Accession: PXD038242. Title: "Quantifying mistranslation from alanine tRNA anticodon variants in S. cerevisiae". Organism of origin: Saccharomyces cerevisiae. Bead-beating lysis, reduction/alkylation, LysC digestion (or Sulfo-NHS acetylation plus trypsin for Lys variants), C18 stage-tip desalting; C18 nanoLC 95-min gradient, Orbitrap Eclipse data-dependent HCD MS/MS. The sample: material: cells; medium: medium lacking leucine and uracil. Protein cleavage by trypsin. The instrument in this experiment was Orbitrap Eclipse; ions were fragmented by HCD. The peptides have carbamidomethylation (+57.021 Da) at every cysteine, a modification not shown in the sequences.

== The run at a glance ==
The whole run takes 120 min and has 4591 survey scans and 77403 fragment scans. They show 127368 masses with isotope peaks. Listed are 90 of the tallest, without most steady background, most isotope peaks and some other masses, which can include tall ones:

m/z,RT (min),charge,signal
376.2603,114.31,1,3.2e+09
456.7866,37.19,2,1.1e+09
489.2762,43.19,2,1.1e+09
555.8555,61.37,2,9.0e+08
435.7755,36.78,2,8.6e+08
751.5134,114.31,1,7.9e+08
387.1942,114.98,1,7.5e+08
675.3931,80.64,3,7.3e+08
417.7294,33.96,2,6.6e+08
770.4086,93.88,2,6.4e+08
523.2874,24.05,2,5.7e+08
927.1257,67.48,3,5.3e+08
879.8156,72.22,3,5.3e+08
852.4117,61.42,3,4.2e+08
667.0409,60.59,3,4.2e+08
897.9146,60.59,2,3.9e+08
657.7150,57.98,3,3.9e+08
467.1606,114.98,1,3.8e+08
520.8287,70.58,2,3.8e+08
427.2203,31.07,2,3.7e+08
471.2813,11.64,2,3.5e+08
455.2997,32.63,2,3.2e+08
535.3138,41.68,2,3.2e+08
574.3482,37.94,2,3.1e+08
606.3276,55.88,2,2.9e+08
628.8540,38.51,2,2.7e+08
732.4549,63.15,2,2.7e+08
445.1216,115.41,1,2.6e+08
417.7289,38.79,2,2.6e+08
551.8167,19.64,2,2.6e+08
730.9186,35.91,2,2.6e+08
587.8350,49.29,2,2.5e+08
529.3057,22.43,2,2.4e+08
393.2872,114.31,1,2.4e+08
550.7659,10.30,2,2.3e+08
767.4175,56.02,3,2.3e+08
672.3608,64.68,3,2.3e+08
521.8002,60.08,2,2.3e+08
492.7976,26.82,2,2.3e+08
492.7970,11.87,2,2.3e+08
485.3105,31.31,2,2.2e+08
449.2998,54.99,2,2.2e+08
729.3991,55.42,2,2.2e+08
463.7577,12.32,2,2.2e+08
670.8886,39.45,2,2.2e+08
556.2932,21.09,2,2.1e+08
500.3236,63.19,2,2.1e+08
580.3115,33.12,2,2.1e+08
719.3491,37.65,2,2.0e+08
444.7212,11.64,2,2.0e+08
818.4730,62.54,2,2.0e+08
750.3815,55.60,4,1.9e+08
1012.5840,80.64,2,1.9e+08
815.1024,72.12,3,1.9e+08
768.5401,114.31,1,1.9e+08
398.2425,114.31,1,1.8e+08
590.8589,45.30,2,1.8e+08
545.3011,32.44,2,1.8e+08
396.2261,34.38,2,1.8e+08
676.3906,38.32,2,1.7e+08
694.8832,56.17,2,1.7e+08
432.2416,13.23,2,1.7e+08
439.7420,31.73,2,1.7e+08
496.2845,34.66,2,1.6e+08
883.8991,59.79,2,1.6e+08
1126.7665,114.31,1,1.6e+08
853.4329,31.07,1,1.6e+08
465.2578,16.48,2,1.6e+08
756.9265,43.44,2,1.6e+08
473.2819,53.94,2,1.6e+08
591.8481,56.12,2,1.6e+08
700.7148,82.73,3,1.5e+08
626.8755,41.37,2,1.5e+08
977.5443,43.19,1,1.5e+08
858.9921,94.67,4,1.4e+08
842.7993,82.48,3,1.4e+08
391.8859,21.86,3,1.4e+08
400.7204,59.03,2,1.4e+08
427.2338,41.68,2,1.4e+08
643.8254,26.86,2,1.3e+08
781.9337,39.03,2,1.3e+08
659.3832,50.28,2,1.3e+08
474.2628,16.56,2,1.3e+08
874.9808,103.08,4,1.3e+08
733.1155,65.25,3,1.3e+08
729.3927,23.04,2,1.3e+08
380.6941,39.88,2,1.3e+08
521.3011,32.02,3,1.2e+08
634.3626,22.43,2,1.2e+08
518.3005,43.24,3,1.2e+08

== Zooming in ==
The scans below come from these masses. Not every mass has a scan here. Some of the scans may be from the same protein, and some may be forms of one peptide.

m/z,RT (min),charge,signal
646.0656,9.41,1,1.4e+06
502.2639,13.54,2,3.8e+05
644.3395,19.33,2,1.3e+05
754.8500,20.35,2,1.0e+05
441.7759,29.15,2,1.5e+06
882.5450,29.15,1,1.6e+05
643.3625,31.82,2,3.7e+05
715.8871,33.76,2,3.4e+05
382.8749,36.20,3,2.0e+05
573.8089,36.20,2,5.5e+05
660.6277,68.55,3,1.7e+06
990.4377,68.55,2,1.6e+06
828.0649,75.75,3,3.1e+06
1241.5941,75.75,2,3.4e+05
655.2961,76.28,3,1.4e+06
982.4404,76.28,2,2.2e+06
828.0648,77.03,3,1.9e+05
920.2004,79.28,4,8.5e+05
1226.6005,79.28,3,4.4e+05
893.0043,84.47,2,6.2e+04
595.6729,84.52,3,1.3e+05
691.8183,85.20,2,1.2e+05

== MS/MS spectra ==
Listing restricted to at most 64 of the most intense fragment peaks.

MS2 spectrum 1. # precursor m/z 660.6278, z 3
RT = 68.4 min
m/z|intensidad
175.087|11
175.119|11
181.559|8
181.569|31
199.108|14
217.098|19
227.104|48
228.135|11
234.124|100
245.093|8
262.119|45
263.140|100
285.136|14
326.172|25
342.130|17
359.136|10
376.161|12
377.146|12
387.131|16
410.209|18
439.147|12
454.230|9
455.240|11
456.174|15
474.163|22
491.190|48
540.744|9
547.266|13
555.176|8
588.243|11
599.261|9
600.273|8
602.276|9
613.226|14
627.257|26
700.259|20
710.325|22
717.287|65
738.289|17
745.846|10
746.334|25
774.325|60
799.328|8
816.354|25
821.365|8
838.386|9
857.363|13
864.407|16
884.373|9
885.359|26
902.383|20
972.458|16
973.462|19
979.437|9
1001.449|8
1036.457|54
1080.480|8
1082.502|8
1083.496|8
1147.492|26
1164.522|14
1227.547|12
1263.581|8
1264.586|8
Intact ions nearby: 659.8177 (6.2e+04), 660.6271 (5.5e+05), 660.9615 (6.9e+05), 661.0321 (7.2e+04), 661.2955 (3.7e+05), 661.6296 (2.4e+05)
What each peak is: 199.108 internal PE-CO | 227.104 internal PE | 228.135 internal VQ | 234.124 a2 | 245.093 b2-NH3 | 262.119 b2 | 263.140 y2 | 285.136 internal HF | 326.172 internal PEV | 342.130 internal DPE | 359.136 b3-NH3 | 376.161 b3 | 377.146 internal FND | 410.209 y3 | 454.230 internal PEVQ | 455.240 internal K(ac)HF | 456.174 internal NDPE | 474.163 b4-NH3 | 491.190 b4 | 547.266 y4 | 588.243 b5 | 602.276 internal M(ox)K(ac)HF | 700.259 b6-NH3 | 717.287 b6 | 799.328 b7-NH3 | 816.354 b7 | 864.407 y6 | 972.458 y8-CH4SO | 973.462 y8-CH4SO iso1 | 979.437 y7 | 1036.457 y8 | 1147.492 y9-NH3 | 1164.522 y9 | 1263.581 y10 | 1264.586 y10 iso1
Proposed sequence: NFNDPEVQGDM(ox)K(ac)HFPF
Certainty: 99%
Protein: Heat shock protein SSA2 (SSA2, P10592)

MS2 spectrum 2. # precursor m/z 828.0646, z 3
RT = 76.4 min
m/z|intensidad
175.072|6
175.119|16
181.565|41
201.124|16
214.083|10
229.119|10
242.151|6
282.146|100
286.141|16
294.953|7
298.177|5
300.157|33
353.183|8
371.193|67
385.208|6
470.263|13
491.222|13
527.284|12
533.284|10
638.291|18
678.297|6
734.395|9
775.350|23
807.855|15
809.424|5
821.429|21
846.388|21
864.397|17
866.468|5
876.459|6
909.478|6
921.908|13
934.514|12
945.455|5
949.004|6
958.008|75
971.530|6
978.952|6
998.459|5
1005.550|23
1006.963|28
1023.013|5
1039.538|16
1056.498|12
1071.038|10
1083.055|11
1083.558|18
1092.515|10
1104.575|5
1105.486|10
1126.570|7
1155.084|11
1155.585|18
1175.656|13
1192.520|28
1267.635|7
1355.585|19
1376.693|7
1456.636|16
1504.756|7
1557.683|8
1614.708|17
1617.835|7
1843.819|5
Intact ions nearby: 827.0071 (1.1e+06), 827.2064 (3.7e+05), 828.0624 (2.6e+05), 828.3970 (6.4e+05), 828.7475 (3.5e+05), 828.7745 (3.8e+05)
What each peak is: 175.119 y1 | 201.124 internal ID-CO | 229.119 internal ID | 242.151 internal K(ac)A | 282.146 b2-H2O | 286.141 internal GID | 300.157 b2 | 353.183 b3-H2O | 371.193 b3 | 385.208 internal VGID | 470.263 b4 | 491.222 y4 | 527.284 b5 | 638.291 y5 | 678.297 y11++ | 775.350 y6 | 807.855 y14++ | 846.388 y7 | 864.397 y15++ | 921.908 y16++ | 945.455 y8 | 998.459 y18-NH3++ | 1006.963 y18++ | 1056.498 y19++ | 1105.486 y9 | 1192.520 y10 | 1355.585 y11 | 1456.636 y12 | 1557.683 y13 | 1614.708 y14
Proposed sequence: (ac)-SK(ac)AVGIDLGTTYSCVAHFSNDR
Certainty: 99%
Protein: Heat shock protein SSA2 (SSA2, P10592)

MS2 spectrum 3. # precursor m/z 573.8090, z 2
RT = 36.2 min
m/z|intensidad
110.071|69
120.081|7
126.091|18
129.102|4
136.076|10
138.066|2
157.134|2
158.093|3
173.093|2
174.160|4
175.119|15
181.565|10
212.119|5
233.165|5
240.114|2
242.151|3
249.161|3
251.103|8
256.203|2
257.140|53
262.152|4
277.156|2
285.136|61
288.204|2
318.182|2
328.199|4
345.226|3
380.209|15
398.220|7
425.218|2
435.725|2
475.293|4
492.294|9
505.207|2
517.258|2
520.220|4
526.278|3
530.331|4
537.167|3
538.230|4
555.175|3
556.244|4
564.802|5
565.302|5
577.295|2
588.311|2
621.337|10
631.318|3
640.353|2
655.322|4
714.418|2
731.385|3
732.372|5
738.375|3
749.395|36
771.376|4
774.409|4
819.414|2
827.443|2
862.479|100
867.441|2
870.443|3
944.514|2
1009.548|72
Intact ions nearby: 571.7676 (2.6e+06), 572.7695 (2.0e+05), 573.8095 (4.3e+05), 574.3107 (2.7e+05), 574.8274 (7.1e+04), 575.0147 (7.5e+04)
What each peak is: 110.071 immonium H | 120.081 immonium F | 126.091 immonium K(ac)-NH3 | 158.093 y1-NH3 | 175.119 y1 | 242.151 internal IQ | 257.140 a2 | 285.136 b2 | 318.182 internal FK(ac) | 328.199 y2-NH3 | 345.226 y2 | 380.209 b3-H2O | 398.220 b3 | 492.294 y3 | 526.278 b4 | 564.802 parent-H2O++ | 565.302 parent-H2O++ iso1 | 621.337 y4 | 655.322 b5 | 731.385 y5-H2O | 732.372 y5-NH3 | 749.395 y5 | 862.479 y6 | 1009.548 y7
Proposed sequence: HFIQEFK(ac)R
Certainty: 99%
Protein: Heat shock protein SSA2 (SSA2, P10592) (or a close relative)

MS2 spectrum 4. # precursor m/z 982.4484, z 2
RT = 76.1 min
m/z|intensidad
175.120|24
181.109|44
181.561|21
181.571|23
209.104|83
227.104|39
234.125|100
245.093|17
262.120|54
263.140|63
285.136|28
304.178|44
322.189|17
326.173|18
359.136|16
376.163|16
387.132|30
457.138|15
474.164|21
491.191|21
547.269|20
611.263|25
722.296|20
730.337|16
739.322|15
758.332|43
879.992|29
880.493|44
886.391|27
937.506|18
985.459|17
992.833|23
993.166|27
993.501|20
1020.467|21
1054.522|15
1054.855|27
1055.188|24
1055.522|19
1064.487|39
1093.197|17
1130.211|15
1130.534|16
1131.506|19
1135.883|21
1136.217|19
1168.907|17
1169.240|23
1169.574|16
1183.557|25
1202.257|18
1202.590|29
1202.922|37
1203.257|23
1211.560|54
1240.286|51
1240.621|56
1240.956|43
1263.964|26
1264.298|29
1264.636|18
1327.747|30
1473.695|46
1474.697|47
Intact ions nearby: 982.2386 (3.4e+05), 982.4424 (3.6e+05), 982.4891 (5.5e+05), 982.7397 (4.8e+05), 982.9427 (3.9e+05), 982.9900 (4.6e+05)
Against scan 1, the neutral mass is about 15.98 Da lighter. Shared peaks include scan 1's b2, b3, b4, y2 and y4. Moved by the same mass: scan 1's y8 to 1020.467.
What each peak is: 234.125 a2 | 245.093 b2-NH3 | 262.120 b2 | 263.140 y2 | 326.173 internal PEV | 359.136 b3-NH3 | 376.163 b3 | 474.164 b4-NH3 | 491.191 b4 | 547.269 y4 | 1020.467 y8 | 1131.506 y9-NH3 | 1473.695 y12 | 1474.697 y12 iso1
Proposed sequence: NFNDPEVQGDMK(ac)HFPF
Certainty: 75%
Also possible: another sequence or form [25%]
Protein: Heat shock protein SSA2 (SSA2, P10592), if the peptide is right

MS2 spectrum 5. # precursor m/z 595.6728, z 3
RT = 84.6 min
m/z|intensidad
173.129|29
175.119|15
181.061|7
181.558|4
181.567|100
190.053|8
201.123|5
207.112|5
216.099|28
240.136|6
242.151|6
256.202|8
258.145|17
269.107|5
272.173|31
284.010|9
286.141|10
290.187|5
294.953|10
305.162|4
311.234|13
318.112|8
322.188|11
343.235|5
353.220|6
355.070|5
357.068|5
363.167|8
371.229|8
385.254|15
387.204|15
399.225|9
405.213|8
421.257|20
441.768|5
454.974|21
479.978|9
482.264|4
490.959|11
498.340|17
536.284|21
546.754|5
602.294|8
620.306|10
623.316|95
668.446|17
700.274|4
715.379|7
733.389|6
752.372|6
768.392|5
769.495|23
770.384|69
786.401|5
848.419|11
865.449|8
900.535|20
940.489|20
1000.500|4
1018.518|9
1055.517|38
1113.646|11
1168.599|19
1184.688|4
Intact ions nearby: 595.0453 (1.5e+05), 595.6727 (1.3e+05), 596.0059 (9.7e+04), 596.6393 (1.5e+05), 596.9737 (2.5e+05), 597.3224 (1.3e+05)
What each peak is: 173.129 a2 | 175.119 y1 | 201.123 b2 | 240.136 b3-H2O | 258.145 b3 | 272.173 y2 | 343.235 a4 | 353.220 b4-H2O | 371.229 b4 | 385.254 y3 | 441.768 y7-H2O++ | 482.264 b5-H2O | 498.340 y4 | 668.446 y5 | 768.392 b9-H2O | 769.495 y6 | 786.401 b9 | 900.535 y7 | 1113.646 y10 | 1184.688 y11
Proposed sequence: SLGIETAGGVMTK(ac)LIPR
Certainty: 99%
Protein: Heat shock protein SSA2 (SSA2, P10592) (or a close relative)

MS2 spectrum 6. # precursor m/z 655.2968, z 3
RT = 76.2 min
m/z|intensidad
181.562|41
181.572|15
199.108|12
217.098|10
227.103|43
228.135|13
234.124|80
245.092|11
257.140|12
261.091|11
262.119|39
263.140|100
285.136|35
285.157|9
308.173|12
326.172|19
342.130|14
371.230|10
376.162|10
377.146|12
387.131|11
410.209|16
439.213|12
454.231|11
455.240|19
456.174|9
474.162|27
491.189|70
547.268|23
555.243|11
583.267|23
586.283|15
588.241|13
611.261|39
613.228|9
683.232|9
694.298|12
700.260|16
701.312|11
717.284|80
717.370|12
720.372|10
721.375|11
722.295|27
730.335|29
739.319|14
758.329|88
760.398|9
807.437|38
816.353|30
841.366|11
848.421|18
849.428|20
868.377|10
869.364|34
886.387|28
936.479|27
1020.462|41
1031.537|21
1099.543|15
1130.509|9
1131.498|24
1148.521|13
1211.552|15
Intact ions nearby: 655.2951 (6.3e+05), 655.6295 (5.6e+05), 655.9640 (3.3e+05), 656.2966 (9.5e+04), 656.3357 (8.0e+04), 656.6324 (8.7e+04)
Compared with scan 1, the neutral mass is about 15.99 Da lighter. The peaks in common include that scan's b3, b4, b5, b6, b7, y2, y3 and y4. Shifted by that mass: that scan's y6 to 848.421, y8 to 1020.462, y9 to 1148.521.
What each peak is: 199.108 internal PE-CO | 227.103 internal PE | 228.135 internal VQ | 234.124 a2 | 245.092 b2-NH3 | 257.140 internal HF-CO | 262.119 b2 | 263.140 y2 | 285.136 internal HF | 285.157 internal VQG | 308.173 internal K(ac)H | 326.172 internal PEV | 342.130 internal DPE | 376.162 b3 | 377.146 internal FND | 410.209 y3 | 439.213 internal MK(ac)H | 454.231 internal PEVQ | 455.240 internal K(ac)HF | 456.174 internal NDPE | 474.162 b4-NH3 | 491.189 b4 | 547.268 y4 | 586.283 internal MK(ac)HF | 588.241 b5 | 700.260 b6-NH3 | 717.284 b6 | 717.370 y5 | 816.353 b7 | 848.421 y6 | 849.428 y6 iso1 | 1020.462 y8 | 1130.509 y9-H2O | 1131.498 y9-NH3 | 1148.521 y9
Proposed sequence: NFNDPEVQGDMK(ac)HFPF
Certainty: 99%
Protein: Heat shock protein SSA2 (SSA2, P10592)

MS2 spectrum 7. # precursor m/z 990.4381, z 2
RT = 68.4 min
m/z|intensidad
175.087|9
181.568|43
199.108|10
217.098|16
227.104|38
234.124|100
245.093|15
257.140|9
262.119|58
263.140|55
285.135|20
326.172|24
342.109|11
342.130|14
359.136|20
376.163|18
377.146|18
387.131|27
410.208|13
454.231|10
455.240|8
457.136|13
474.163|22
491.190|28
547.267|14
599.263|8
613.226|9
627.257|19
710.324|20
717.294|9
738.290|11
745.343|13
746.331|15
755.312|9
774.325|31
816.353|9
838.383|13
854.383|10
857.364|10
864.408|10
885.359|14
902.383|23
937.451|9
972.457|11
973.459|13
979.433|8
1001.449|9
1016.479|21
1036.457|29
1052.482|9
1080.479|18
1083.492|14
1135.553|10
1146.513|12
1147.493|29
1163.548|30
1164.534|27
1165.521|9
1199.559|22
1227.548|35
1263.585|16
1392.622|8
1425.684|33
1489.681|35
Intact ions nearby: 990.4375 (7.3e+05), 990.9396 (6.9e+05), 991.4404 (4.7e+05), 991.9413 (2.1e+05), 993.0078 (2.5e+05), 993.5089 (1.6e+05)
The same neutral mass as scan 1, at another charge and at about the same time. Recurring here: scan 1's b7, y2, y3, y4, y6, y7, y8 and y10.
What each peak is: 199.108 internal PE-CO | 227.104 internal PE | 234.124 a2 | 245.093 b2-NH3 | 257.140 internal HF-CO | 262.119 b2 | 263.140 y2 | 285.135 internal HF | 326.172 internal PEV | 342.130 internal DPE | 359.136 b3-NH3 | 376.163 b3 | 377.146 internal FND | 410.208 y3 | 454.231 internal PEVQ | 455.240 internal K(ac)HF | 474.163 b4-NH3 | 491.190 b4 | 547.267 y4 | 745.343 y12++ | 816.353 b7 | 864.408 y6 | 972.457 y8-CH4SO | 973.459 y8-CH4SO iso1 | 979.433 y7 | 1036.457 y8 | 1146.513 y9-H2O | 1147.493 y9-NH3 | 1263.585 y10 | 1392.622 y11 | 1425.684 y12-CH4SO | 1489.681 y12
Proposed sequence: NFNDPEVQGDM(ox)K(ac)HFPF
Certainty: 99%
Protein: Heat shock protein SSA2 (SSA2, P10592)

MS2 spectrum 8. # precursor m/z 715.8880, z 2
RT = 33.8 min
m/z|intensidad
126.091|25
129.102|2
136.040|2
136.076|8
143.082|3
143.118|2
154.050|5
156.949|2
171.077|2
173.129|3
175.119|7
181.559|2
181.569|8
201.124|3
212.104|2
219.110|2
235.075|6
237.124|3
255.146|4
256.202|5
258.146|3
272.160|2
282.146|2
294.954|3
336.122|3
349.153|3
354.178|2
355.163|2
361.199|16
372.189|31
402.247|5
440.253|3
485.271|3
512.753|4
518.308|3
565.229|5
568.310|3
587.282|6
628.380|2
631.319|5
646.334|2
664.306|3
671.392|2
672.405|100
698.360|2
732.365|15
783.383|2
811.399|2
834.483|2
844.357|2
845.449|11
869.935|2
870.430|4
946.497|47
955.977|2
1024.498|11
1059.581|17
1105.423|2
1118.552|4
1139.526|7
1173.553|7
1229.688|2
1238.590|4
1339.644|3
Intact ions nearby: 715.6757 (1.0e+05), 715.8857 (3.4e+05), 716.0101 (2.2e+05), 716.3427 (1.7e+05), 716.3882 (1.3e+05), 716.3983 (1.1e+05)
What each peak is: 126.091 immonium K(ac)-NH3 | 143.118 immonium K(ac) | 175.119 y1 | 354.178 b3-H2O | 355.163 b3-NH3 | 372.189 b3 | 402.247 y3 | 485.271 b4 | 568.310 b5-H2O | 631.319 y5 | 732.365 y6 | 845.449 y7 | 946.497 y8 | 1059.581 y9 | 1229.688 y10
Proposed sequence: SNK(ac)ITITNDK(ac)GR
Certainty: 90%
Protein: Heat shock protein SSA2 (SSA2, P10592) (or a close relative)

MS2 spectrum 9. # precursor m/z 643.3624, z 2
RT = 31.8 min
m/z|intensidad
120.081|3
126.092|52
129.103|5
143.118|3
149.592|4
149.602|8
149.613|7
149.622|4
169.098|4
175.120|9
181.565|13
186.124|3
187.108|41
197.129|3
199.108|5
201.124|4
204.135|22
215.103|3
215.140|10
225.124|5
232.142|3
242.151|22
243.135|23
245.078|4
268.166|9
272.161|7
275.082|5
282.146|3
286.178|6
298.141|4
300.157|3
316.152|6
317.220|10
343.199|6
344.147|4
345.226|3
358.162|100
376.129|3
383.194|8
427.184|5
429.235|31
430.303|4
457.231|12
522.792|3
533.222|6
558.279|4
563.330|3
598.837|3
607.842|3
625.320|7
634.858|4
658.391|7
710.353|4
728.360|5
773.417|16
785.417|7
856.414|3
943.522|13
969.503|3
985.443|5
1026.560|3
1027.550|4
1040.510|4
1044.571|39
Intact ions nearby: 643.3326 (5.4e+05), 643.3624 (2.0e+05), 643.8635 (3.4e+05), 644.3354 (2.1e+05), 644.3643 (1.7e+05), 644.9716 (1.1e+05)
What each peak is: 126.092 immonium K(ac)-NH3 | 129.103 y1-H2O | 143.118 immonium K(ac) | 186.124 y2-H2O | 187.108 y2-NH3 | 204.135 y2 | 225.124 b2-NH3 | 242.151 b2 | 317.220 y3 | 343.199 b3 | 430.303 y4 | 522.792 y9++ | 598.837 y10-H2O++ | 607.842 y10++ | 658.391 y6 | 773.417 y7 | 856.414 b7 | 943.522 y8 | 969.503 b8 | 1026.560 y9-H2O | 1027.550 y9-NH3 | 1044.571 y9
Proposed sequence: AK(ac)TK(ac)DNNLLGK
Certainty: 90%
Protein: Heat shock protein SSA2 (SSA2, P10592) (or a close relative)

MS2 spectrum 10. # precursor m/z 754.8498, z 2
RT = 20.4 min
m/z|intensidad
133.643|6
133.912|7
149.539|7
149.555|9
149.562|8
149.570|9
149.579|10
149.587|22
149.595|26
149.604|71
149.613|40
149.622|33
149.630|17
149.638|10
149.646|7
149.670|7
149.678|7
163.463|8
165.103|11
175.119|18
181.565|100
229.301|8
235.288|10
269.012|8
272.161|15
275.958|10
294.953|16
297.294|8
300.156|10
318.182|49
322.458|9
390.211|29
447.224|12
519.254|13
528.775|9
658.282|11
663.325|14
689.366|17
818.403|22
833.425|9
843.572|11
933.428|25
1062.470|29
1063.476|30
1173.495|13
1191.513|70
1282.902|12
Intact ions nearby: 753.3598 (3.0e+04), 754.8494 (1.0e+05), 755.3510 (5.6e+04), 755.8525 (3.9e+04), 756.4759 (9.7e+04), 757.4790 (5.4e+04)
What each peak is: 175.119 y1 | 318.182 b2 | 390.211 y3 | 447.224 b3 | 519.254 y4 | 689.366 y5 | 818.403 y6 | 933.428 y7 | 1062.470 y8 | 1063.476 y8 iso1 | 1173.495 y9-H2O | 1191.513 y9
Proposed sequence: FK(ac)EEDEK(ac)ESQR
Certainty: 90%
Protein: Heat shock protein SSA2 (SSA2, P10592) (or a close relative)

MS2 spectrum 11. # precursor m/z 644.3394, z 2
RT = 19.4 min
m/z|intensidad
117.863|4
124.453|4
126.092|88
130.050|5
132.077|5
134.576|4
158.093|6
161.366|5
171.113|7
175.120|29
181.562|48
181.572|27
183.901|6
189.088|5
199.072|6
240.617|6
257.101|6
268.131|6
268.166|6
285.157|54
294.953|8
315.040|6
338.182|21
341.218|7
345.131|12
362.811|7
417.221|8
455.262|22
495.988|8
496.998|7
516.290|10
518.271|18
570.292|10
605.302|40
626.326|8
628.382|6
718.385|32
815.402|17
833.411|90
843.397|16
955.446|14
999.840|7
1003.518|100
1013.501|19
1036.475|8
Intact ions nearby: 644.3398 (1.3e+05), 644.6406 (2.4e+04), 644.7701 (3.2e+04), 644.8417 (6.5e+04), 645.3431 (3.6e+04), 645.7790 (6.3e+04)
What each peak is: 126.092 immonium K(ac)-NH3 | 158.093 y1-NH3 | 175.120 y1 | 189.088 internal ST | 268.131 b2-NH3 | 285.157 b2 | 341.218 internal K(ac)K(ac) | 417.221 y3 | 455.262 b3 | 518.271 y4 | 570.292 b4 | 605.302 y5 | 718.385 y6 | 815.402 y7-H2O | 833.411 y7 | 1003.518 y8
Proposed sequence: NK(ac)K(ac)DLSTNQR
Certainty: 90%
Protein: Heat shock protein SSA2 (SSA2, P10592) (or a close relative)

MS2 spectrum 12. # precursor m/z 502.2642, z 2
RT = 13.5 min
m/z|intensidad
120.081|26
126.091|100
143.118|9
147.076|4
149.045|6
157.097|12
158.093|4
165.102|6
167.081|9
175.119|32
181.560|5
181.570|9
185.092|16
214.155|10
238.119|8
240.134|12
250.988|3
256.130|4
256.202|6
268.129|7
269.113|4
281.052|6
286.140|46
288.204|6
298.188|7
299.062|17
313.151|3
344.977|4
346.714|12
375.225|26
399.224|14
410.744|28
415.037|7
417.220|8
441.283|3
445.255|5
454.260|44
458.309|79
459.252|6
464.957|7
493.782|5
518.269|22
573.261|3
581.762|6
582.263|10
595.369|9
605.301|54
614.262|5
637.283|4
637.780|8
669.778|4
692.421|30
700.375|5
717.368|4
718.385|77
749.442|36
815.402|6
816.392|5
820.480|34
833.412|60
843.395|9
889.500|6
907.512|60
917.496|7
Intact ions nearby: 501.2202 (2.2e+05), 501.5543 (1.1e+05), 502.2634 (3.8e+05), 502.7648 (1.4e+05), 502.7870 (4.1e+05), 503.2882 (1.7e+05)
Relative to scan 11, the neutral mass is about 284.15 Da lighter. Shared peaks include scan 11's y1, y3, y4, y5, y6 and y7. Moved by the same mass: that scan's b4 to 286.140 (b2 here).
What each peak is: 126.091 immonium K(ac)-NH3 | 143.118 a1 | 158.093 y1-NH3 | 175.119 y1 | 268.129 b2-H2O | 269.113 b2-NH3 | 286.140 b2 | 399.224 b3 | 417.220 y3 | 518.269 y4 | 605.301 y5 | 700.375 y6-H2O | 718.385 y6 | 815.402 y7-H2O | 816.392 y7-NH3 | 833.412 y7
Proposed sequence: K(ac)DLSTNQR
Certainty: 98%
Protein: Heat shock protein SSA2 (SSA2, P10592) (or a close relative)

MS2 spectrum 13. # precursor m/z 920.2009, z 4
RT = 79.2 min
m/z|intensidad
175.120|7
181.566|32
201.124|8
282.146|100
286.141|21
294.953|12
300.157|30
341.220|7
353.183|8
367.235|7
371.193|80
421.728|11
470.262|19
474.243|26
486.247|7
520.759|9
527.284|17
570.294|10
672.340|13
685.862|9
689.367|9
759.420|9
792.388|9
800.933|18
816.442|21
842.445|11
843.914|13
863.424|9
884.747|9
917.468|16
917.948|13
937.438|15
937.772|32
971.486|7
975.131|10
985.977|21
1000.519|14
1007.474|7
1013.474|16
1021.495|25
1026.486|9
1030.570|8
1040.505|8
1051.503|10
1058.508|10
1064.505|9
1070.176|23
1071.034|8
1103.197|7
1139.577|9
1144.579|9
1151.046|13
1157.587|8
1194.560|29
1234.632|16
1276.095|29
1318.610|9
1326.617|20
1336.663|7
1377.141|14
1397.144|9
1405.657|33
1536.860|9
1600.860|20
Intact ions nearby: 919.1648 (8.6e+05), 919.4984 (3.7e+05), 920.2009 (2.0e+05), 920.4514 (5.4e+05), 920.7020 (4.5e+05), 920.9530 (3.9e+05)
Against scan 2, this peptide measures about 1195.60 Da heavier. The peaks in common include that scan's b2, b3, b4, b5 and y1. Shifted by that mass, divided by the ion's charge: that scan's y11++ to 1276.095 (y22++ here), y14++ to 1405.657 (y25++ here).
What each peak is: 175.120 y1 | 282.146 b2-H2O | 286.141 internal GID | 300.157 b2 | 341.220 internal K(ac)AV | 353.183 b3-H2O | 371.193 b3 | 470.262 b4 | 474.243 y4 | 527.284 b5 | 685.862 y12++ | 843.914 y15++ | 884.747 y23+++ | 937.438 y25+++ | 937.772 y25+++ iso1 | 975.131 y26+++ | 985.977 y17++ | 1000.519 y9 | 1013.474 y27+++ | 1021.495 y18++ | 1070.176 y29+++ | 1071.034 y19++ | 1103.197 y30+++ | 1151.046 y20++ | 1194.560 y21++ | 1276.095 y22++ | 1326.617 y23++ | 1377.141 y24++ | 1397.144 y25-NH3++ | 1405.657 y25++
Proposed sequence: (ac)-SK(ac)AVGIDLGTTYSCVAHFSNDRVDIIANDQGNR
Certainty: 99%
Protein: Heat shock protein SSA2 (SSA2, P10592)

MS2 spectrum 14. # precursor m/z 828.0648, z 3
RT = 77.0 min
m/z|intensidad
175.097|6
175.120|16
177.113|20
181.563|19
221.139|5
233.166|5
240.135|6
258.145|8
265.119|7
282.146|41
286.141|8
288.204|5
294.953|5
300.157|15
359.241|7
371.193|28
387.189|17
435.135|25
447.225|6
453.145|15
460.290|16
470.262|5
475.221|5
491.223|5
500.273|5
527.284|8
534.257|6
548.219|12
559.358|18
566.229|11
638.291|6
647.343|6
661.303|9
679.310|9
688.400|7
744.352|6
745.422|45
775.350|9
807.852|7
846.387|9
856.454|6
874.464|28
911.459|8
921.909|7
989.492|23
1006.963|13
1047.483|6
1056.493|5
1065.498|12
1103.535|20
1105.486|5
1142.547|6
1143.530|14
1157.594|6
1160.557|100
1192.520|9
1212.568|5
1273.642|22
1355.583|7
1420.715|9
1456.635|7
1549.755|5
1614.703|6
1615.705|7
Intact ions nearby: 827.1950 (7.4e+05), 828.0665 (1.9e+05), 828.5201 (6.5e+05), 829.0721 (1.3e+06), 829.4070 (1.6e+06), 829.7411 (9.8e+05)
The same precursor as scan 2. Shared peaks include scan 2's y10, y11, y12, y14, y14++, y16++, y18++ and y19++.
What each peak is: 175.120 y1 | 282.146 b2-H2O | 286.141 internal GID | 300.157 b2 | 371.193 b3 | 387.189 internal DLGT | 470.262 b4 | 491.223 y4 | 527.284 b5 | 638.291 y5 | 775.350 y6 | 807.852 y14++ | 846.387 y7 | 921.909 y16++ | 1006.963 y18++ | 1047.483 y19-H2O++ | 1056.493 y19++ | 1105.486 y9 | 1192.520 y10 | 1273.642 b12-NH3 | 1355.583 y11 | 1456.635 y12 | 1614.703 y14 | 1615.705 y14 iso1
Proposed sequence: (ac)-SK(ac)AVGIDLGTTYSCVAHFSNDR
Certainty: 99%
Protein: Heat shock protein SSA2 (SSA2, P10592)

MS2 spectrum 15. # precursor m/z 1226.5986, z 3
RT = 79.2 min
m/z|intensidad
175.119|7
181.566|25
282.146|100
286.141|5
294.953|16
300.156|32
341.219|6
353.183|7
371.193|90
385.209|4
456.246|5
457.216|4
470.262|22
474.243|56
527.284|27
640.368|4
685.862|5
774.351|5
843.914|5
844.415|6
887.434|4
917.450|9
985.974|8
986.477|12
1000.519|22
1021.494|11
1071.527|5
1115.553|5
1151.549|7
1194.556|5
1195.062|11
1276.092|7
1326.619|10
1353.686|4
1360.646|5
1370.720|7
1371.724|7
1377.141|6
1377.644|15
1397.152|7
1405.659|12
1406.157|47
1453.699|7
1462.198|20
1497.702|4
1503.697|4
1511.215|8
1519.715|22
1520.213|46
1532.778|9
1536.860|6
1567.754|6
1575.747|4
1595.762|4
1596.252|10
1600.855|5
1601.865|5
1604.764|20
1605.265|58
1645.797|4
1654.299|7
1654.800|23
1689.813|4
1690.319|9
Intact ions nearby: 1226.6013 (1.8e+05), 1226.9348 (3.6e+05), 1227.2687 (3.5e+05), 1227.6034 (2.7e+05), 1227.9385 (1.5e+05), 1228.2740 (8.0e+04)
Same neutral mass as scan 13, in a different charge state and at about the same time. The peaks in common include that scan's y15++, y17++, y18++, y21++, y22++, y23++, y24++ and y25++.
What each peak is: 175.119 y1 | 282.146 b2-H2O | 286.141 internal GID | 300.156 b2 | 341.219 internal K(ac)AV | 353.183 b3-H2O | 371.193 b3 | 385.209 internal VGID | 457.216 y4-NH3 | 470.262 b4 | 474.243 y4 | 527.284 b5 | 640.368 b6 | 685.862 y12++ | 774.351 y7 | 843.914 y15++ | 844.415 y15++ iso1 | 887.434 y8 | 917.450 y16++ | 985.974 y17++ | 986.477 y17++ iso1 | 1000.519 y9 | 1021.494 y18++ | 1115.553 y10 | 1194.556 y21++ | 1195.062 y21++ iso1 | 1276.092 y22++ | 1326.619 y23++ | 1353.686 y12-NH3 | 1370.720 y12 | 1371.724 y12 iso1 | 1377.141 y24++ | 1377.644 y24++ iso1 | 1397.152 y25-NH3++ | 1405.659 y25++ | 1462.198 y26++ | 1519.715 y27++ | 1520.213 y27++ iso1 | 1595.762 y29-H2O++ | 1596.252 y29-NH3++ | 1604.764 y29++ | 1605.265 y29++ iso1 | 1645.797 y30-NH3++ | 1654.299 y30++ | 1654.800 y30++ iso1 | 1689.813 y31++ | 1690.319 y31++ iso1
Proposed sequence: (ac)-SK(ac)AVGIDLGTTYSCVAHFSNDRVDIIANDQGNR
Certainty: 99%
Protein: Heat shock protein SSA2 (SSA2, P10592)

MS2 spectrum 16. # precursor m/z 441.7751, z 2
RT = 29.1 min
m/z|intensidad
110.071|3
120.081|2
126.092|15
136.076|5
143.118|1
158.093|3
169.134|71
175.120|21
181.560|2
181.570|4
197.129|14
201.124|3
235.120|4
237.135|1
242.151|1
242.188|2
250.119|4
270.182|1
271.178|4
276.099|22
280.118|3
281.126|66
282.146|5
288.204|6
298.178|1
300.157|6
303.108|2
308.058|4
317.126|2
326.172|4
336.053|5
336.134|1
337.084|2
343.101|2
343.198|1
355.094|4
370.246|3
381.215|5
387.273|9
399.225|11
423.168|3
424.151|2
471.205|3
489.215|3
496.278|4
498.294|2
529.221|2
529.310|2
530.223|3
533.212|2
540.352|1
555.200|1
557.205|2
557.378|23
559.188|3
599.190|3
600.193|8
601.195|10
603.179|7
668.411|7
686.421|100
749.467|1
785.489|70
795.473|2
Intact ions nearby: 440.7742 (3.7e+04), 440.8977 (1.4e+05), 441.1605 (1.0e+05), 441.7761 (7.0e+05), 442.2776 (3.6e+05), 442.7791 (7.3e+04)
What each peak is: 126.092 immonium K(ac)-NH3 | 143.118 immonium K(ac) | 158.093 y1-NH3 | 169.134 a2 | 175.120 y1 | 197.129 b2 | 242.188 internal K(ac)V-CO | 270.182 internal K(ac)V | 271.178 y2-NH3 | 282.146 internal EK(ac)-H2O | 288.204 y2 | 298.178 b5++ | 300.157 internal EK(ac) | 326.172 b3 | 370.246 y3-NH3 | 381.215 internal VEK(ac)-H2O | 387.273 y3 | 399.225 internal VEK(ac) | 496.278 b4 | 498.294 internal VEK(ac)V | 540.352 y4-NH3 | 557.378 y4 | 668.411 y5-H2O | 686.421 y5 | 785.489 y6
Proposed sequence: PVEK(ac)VLR
Certainty: 99%
Protein: Heat shock protein SSA2 (SSA2, P10592) (or a close relative)

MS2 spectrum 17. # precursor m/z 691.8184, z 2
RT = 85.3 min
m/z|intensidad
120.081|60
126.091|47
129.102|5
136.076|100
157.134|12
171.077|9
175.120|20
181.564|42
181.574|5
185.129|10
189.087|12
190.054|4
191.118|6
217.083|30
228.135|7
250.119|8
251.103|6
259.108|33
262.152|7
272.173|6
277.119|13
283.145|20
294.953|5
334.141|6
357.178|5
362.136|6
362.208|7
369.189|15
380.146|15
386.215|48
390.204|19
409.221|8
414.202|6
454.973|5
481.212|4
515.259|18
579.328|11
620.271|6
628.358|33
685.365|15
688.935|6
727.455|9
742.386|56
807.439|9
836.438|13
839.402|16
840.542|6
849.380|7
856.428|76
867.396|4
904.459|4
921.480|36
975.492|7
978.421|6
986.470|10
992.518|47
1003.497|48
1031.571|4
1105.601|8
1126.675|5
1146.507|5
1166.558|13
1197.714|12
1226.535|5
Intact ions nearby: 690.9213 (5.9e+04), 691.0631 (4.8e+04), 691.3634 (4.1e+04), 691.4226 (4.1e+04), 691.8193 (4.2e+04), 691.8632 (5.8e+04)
What each peak is: 120.081 immonium F | 126.091 immonium K(ac)-NH3 | 136.076 immonium Y | 175.120 y1 | 189.087 a2 | 217.083 b2 | 228.135 internal GK(ac) | 357.178 internal GK(ac)E | 362.136 b3-H2O | 369.189 y3-NH3 | 380.146 b3 | 386.215 y3 | 515.259 y4 | 685.365 y5 | 742.386 y6 | 839.402 y7-NH3 | 856.428 y7 | 986.470 y8-NH3 | 1003.497 y8 | 1166.558 y9
Proposed sequence: TDYFNGK(ac)EPNR
Certainty: 90%
Protein: Heat shock protein SSA2 (SSA2, P10592) (or a close relative)

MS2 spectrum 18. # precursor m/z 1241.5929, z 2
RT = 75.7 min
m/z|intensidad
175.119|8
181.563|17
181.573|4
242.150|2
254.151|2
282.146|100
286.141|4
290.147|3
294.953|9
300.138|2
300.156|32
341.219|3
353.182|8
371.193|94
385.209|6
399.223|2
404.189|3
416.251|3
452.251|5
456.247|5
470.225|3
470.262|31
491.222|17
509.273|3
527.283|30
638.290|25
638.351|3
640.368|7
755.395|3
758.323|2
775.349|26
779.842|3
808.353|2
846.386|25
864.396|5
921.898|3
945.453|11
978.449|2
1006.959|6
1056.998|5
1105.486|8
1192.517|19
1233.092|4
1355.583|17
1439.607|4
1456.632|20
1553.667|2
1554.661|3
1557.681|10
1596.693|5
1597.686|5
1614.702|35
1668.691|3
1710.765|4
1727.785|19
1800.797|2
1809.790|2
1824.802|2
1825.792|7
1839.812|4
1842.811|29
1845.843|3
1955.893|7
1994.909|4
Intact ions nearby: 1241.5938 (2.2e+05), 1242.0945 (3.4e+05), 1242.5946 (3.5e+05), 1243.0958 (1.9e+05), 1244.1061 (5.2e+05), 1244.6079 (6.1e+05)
The same neutral mass as scan 2, in a different charge state. The peaks in common include scan 2's y9, y10, y11, y12, y13, y14, y15++ and y18++.
What each peak is: 175.119 y1 | 242.150 internal K(ac)A | 282.146 b2-H2O | 286.141 internal GID | 290.147 y2 | 300.156 b2 | 341.219 internal K(ac)AV | 353.182 b3-H2O | 371.193 b3 | 385.209 internal VGID | 399.223 internal GIDL | 404.189 y3 | 452.251 b4-H2O | 470.262 b4 | 491.222 y4 | 509.273 b5-H2O | 527.283 b5 | 638.290 y5 | 640.368 b6 | 755.395 b7 | 758.323 y6-NH3 | 775.349 y6 | 846.386 y7 | 864.396 y15++ | 945.453 y8 | 978.449 y17++ | 1006.959 y18++ | 1105.486 y9 | 1192.517 y10 | 1355.583 y11 | 1439.607 y12-NH3 | 1456.632 y12 | 1557.681 y13 | 1596.693 y14-H2O | 1597.686 y14-NH3 | 1614.702 y14 | 1710.765 y15-NH3 | 1727.785 y15 | 1824.802 y16-H2O | 1825.792 y16-NH3 | 1842.811 y16 | 1955.893 y17 | 1994.909 y18-H2O
Proposed sequence: (ac)-SK(ac)AVGIDLGTTYSCVAHFSNDR
Certainty: 99%
Protein: Heat shock protein SSA2 (SSA2, P10592)

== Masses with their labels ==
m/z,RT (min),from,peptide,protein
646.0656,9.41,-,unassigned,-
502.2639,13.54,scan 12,K(ac)DLSTNQR,SSA2 (or a close relative)
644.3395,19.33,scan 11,NK(ac)K(ac)DLSTNQR,SSA2 (or a close relative)
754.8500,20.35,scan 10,FK(ac)EEDEK(ac)ESQR,SSA2 (or a close relative)
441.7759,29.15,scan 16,PVEK(ac)VLR,SSA2 (or a close relative)
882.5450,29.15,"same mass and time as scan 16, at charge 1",PVEK(ac)VLR,SSA2 (or a close relative)
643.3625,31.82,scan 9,AK(ac)TK(ac)DNNLLGK,SSA2 (or a close relative)
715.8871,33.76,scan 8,SNK(ac)ITITNDK(ac)GR,SSA2 (or a close relative)
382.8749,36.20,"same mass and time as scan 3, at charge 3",HFIQEFK(ac)R,SSA2 (or a close relative)
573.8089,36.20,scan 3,HFIQEFK(ac)R,SSA2 (or a close relative)
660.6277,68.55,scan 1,NFNDPEVQGDM(ox)K(ac)HFPF,SSA2
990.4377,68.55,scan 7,NFNDPEVQGDM(ox)K(ac)HFPF,SSA2
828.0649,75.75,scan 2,(ac)-SK(ac)AVGIDLGTTYSCVAHFSNDR,SSA2
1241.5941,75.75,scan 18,(ac)-SK(ac)AVGIDLGTTYSCVAHFSNDR,SSA2
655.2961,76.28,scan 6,NFNDPEVQGDMK(ac)HFPF,SSA2
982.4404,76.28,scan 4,NFNDPEVQGDMK(ac)HFPF (uncertain),"SSA2, if the peptide is right"
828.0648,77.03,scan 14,(ac)-SK(ac)AVGIDLGTTYSCVAHFSNDR,SSA2
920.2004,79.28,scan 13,(ac)-SK(ac)AVGIDLGTTYSCVAHFSNDRVDIIANDQGNR,SSA2
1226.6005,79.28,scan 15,(ac)-SK(ac)AVGIDLGTTYSCVAHFSNDRVDIIANDQGNR,SSA2
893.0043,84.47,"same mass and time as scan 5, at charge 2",SLGIETAGGVMTK(ac)LIPR,SSA2 (or a close relative)
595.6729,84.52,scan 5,SLGIETAGGVMTK(ac)LIPR,SSA2 (or a close relative)
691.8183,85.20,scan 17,TDYFNGK(ac)EPNR,SSA2 (or a close relative)

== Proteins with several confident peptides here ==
- Scans 1, 2, 3, 5, 6, 7, 8, 9, 10, 11, 12, 13, 14, 15, 16, 17 and 18: 12 peptides of Heat shock protein SSA2 (SSA2, P10592). These scans cover residues 2-34, 75-90, 237-244, 246-255, 313-319, 348-358, 397-413, 445-455, 495-506 and 522-532 of its 639 residues. 9 of the peptides could also come from a close relative. Scan 4 may belong here too.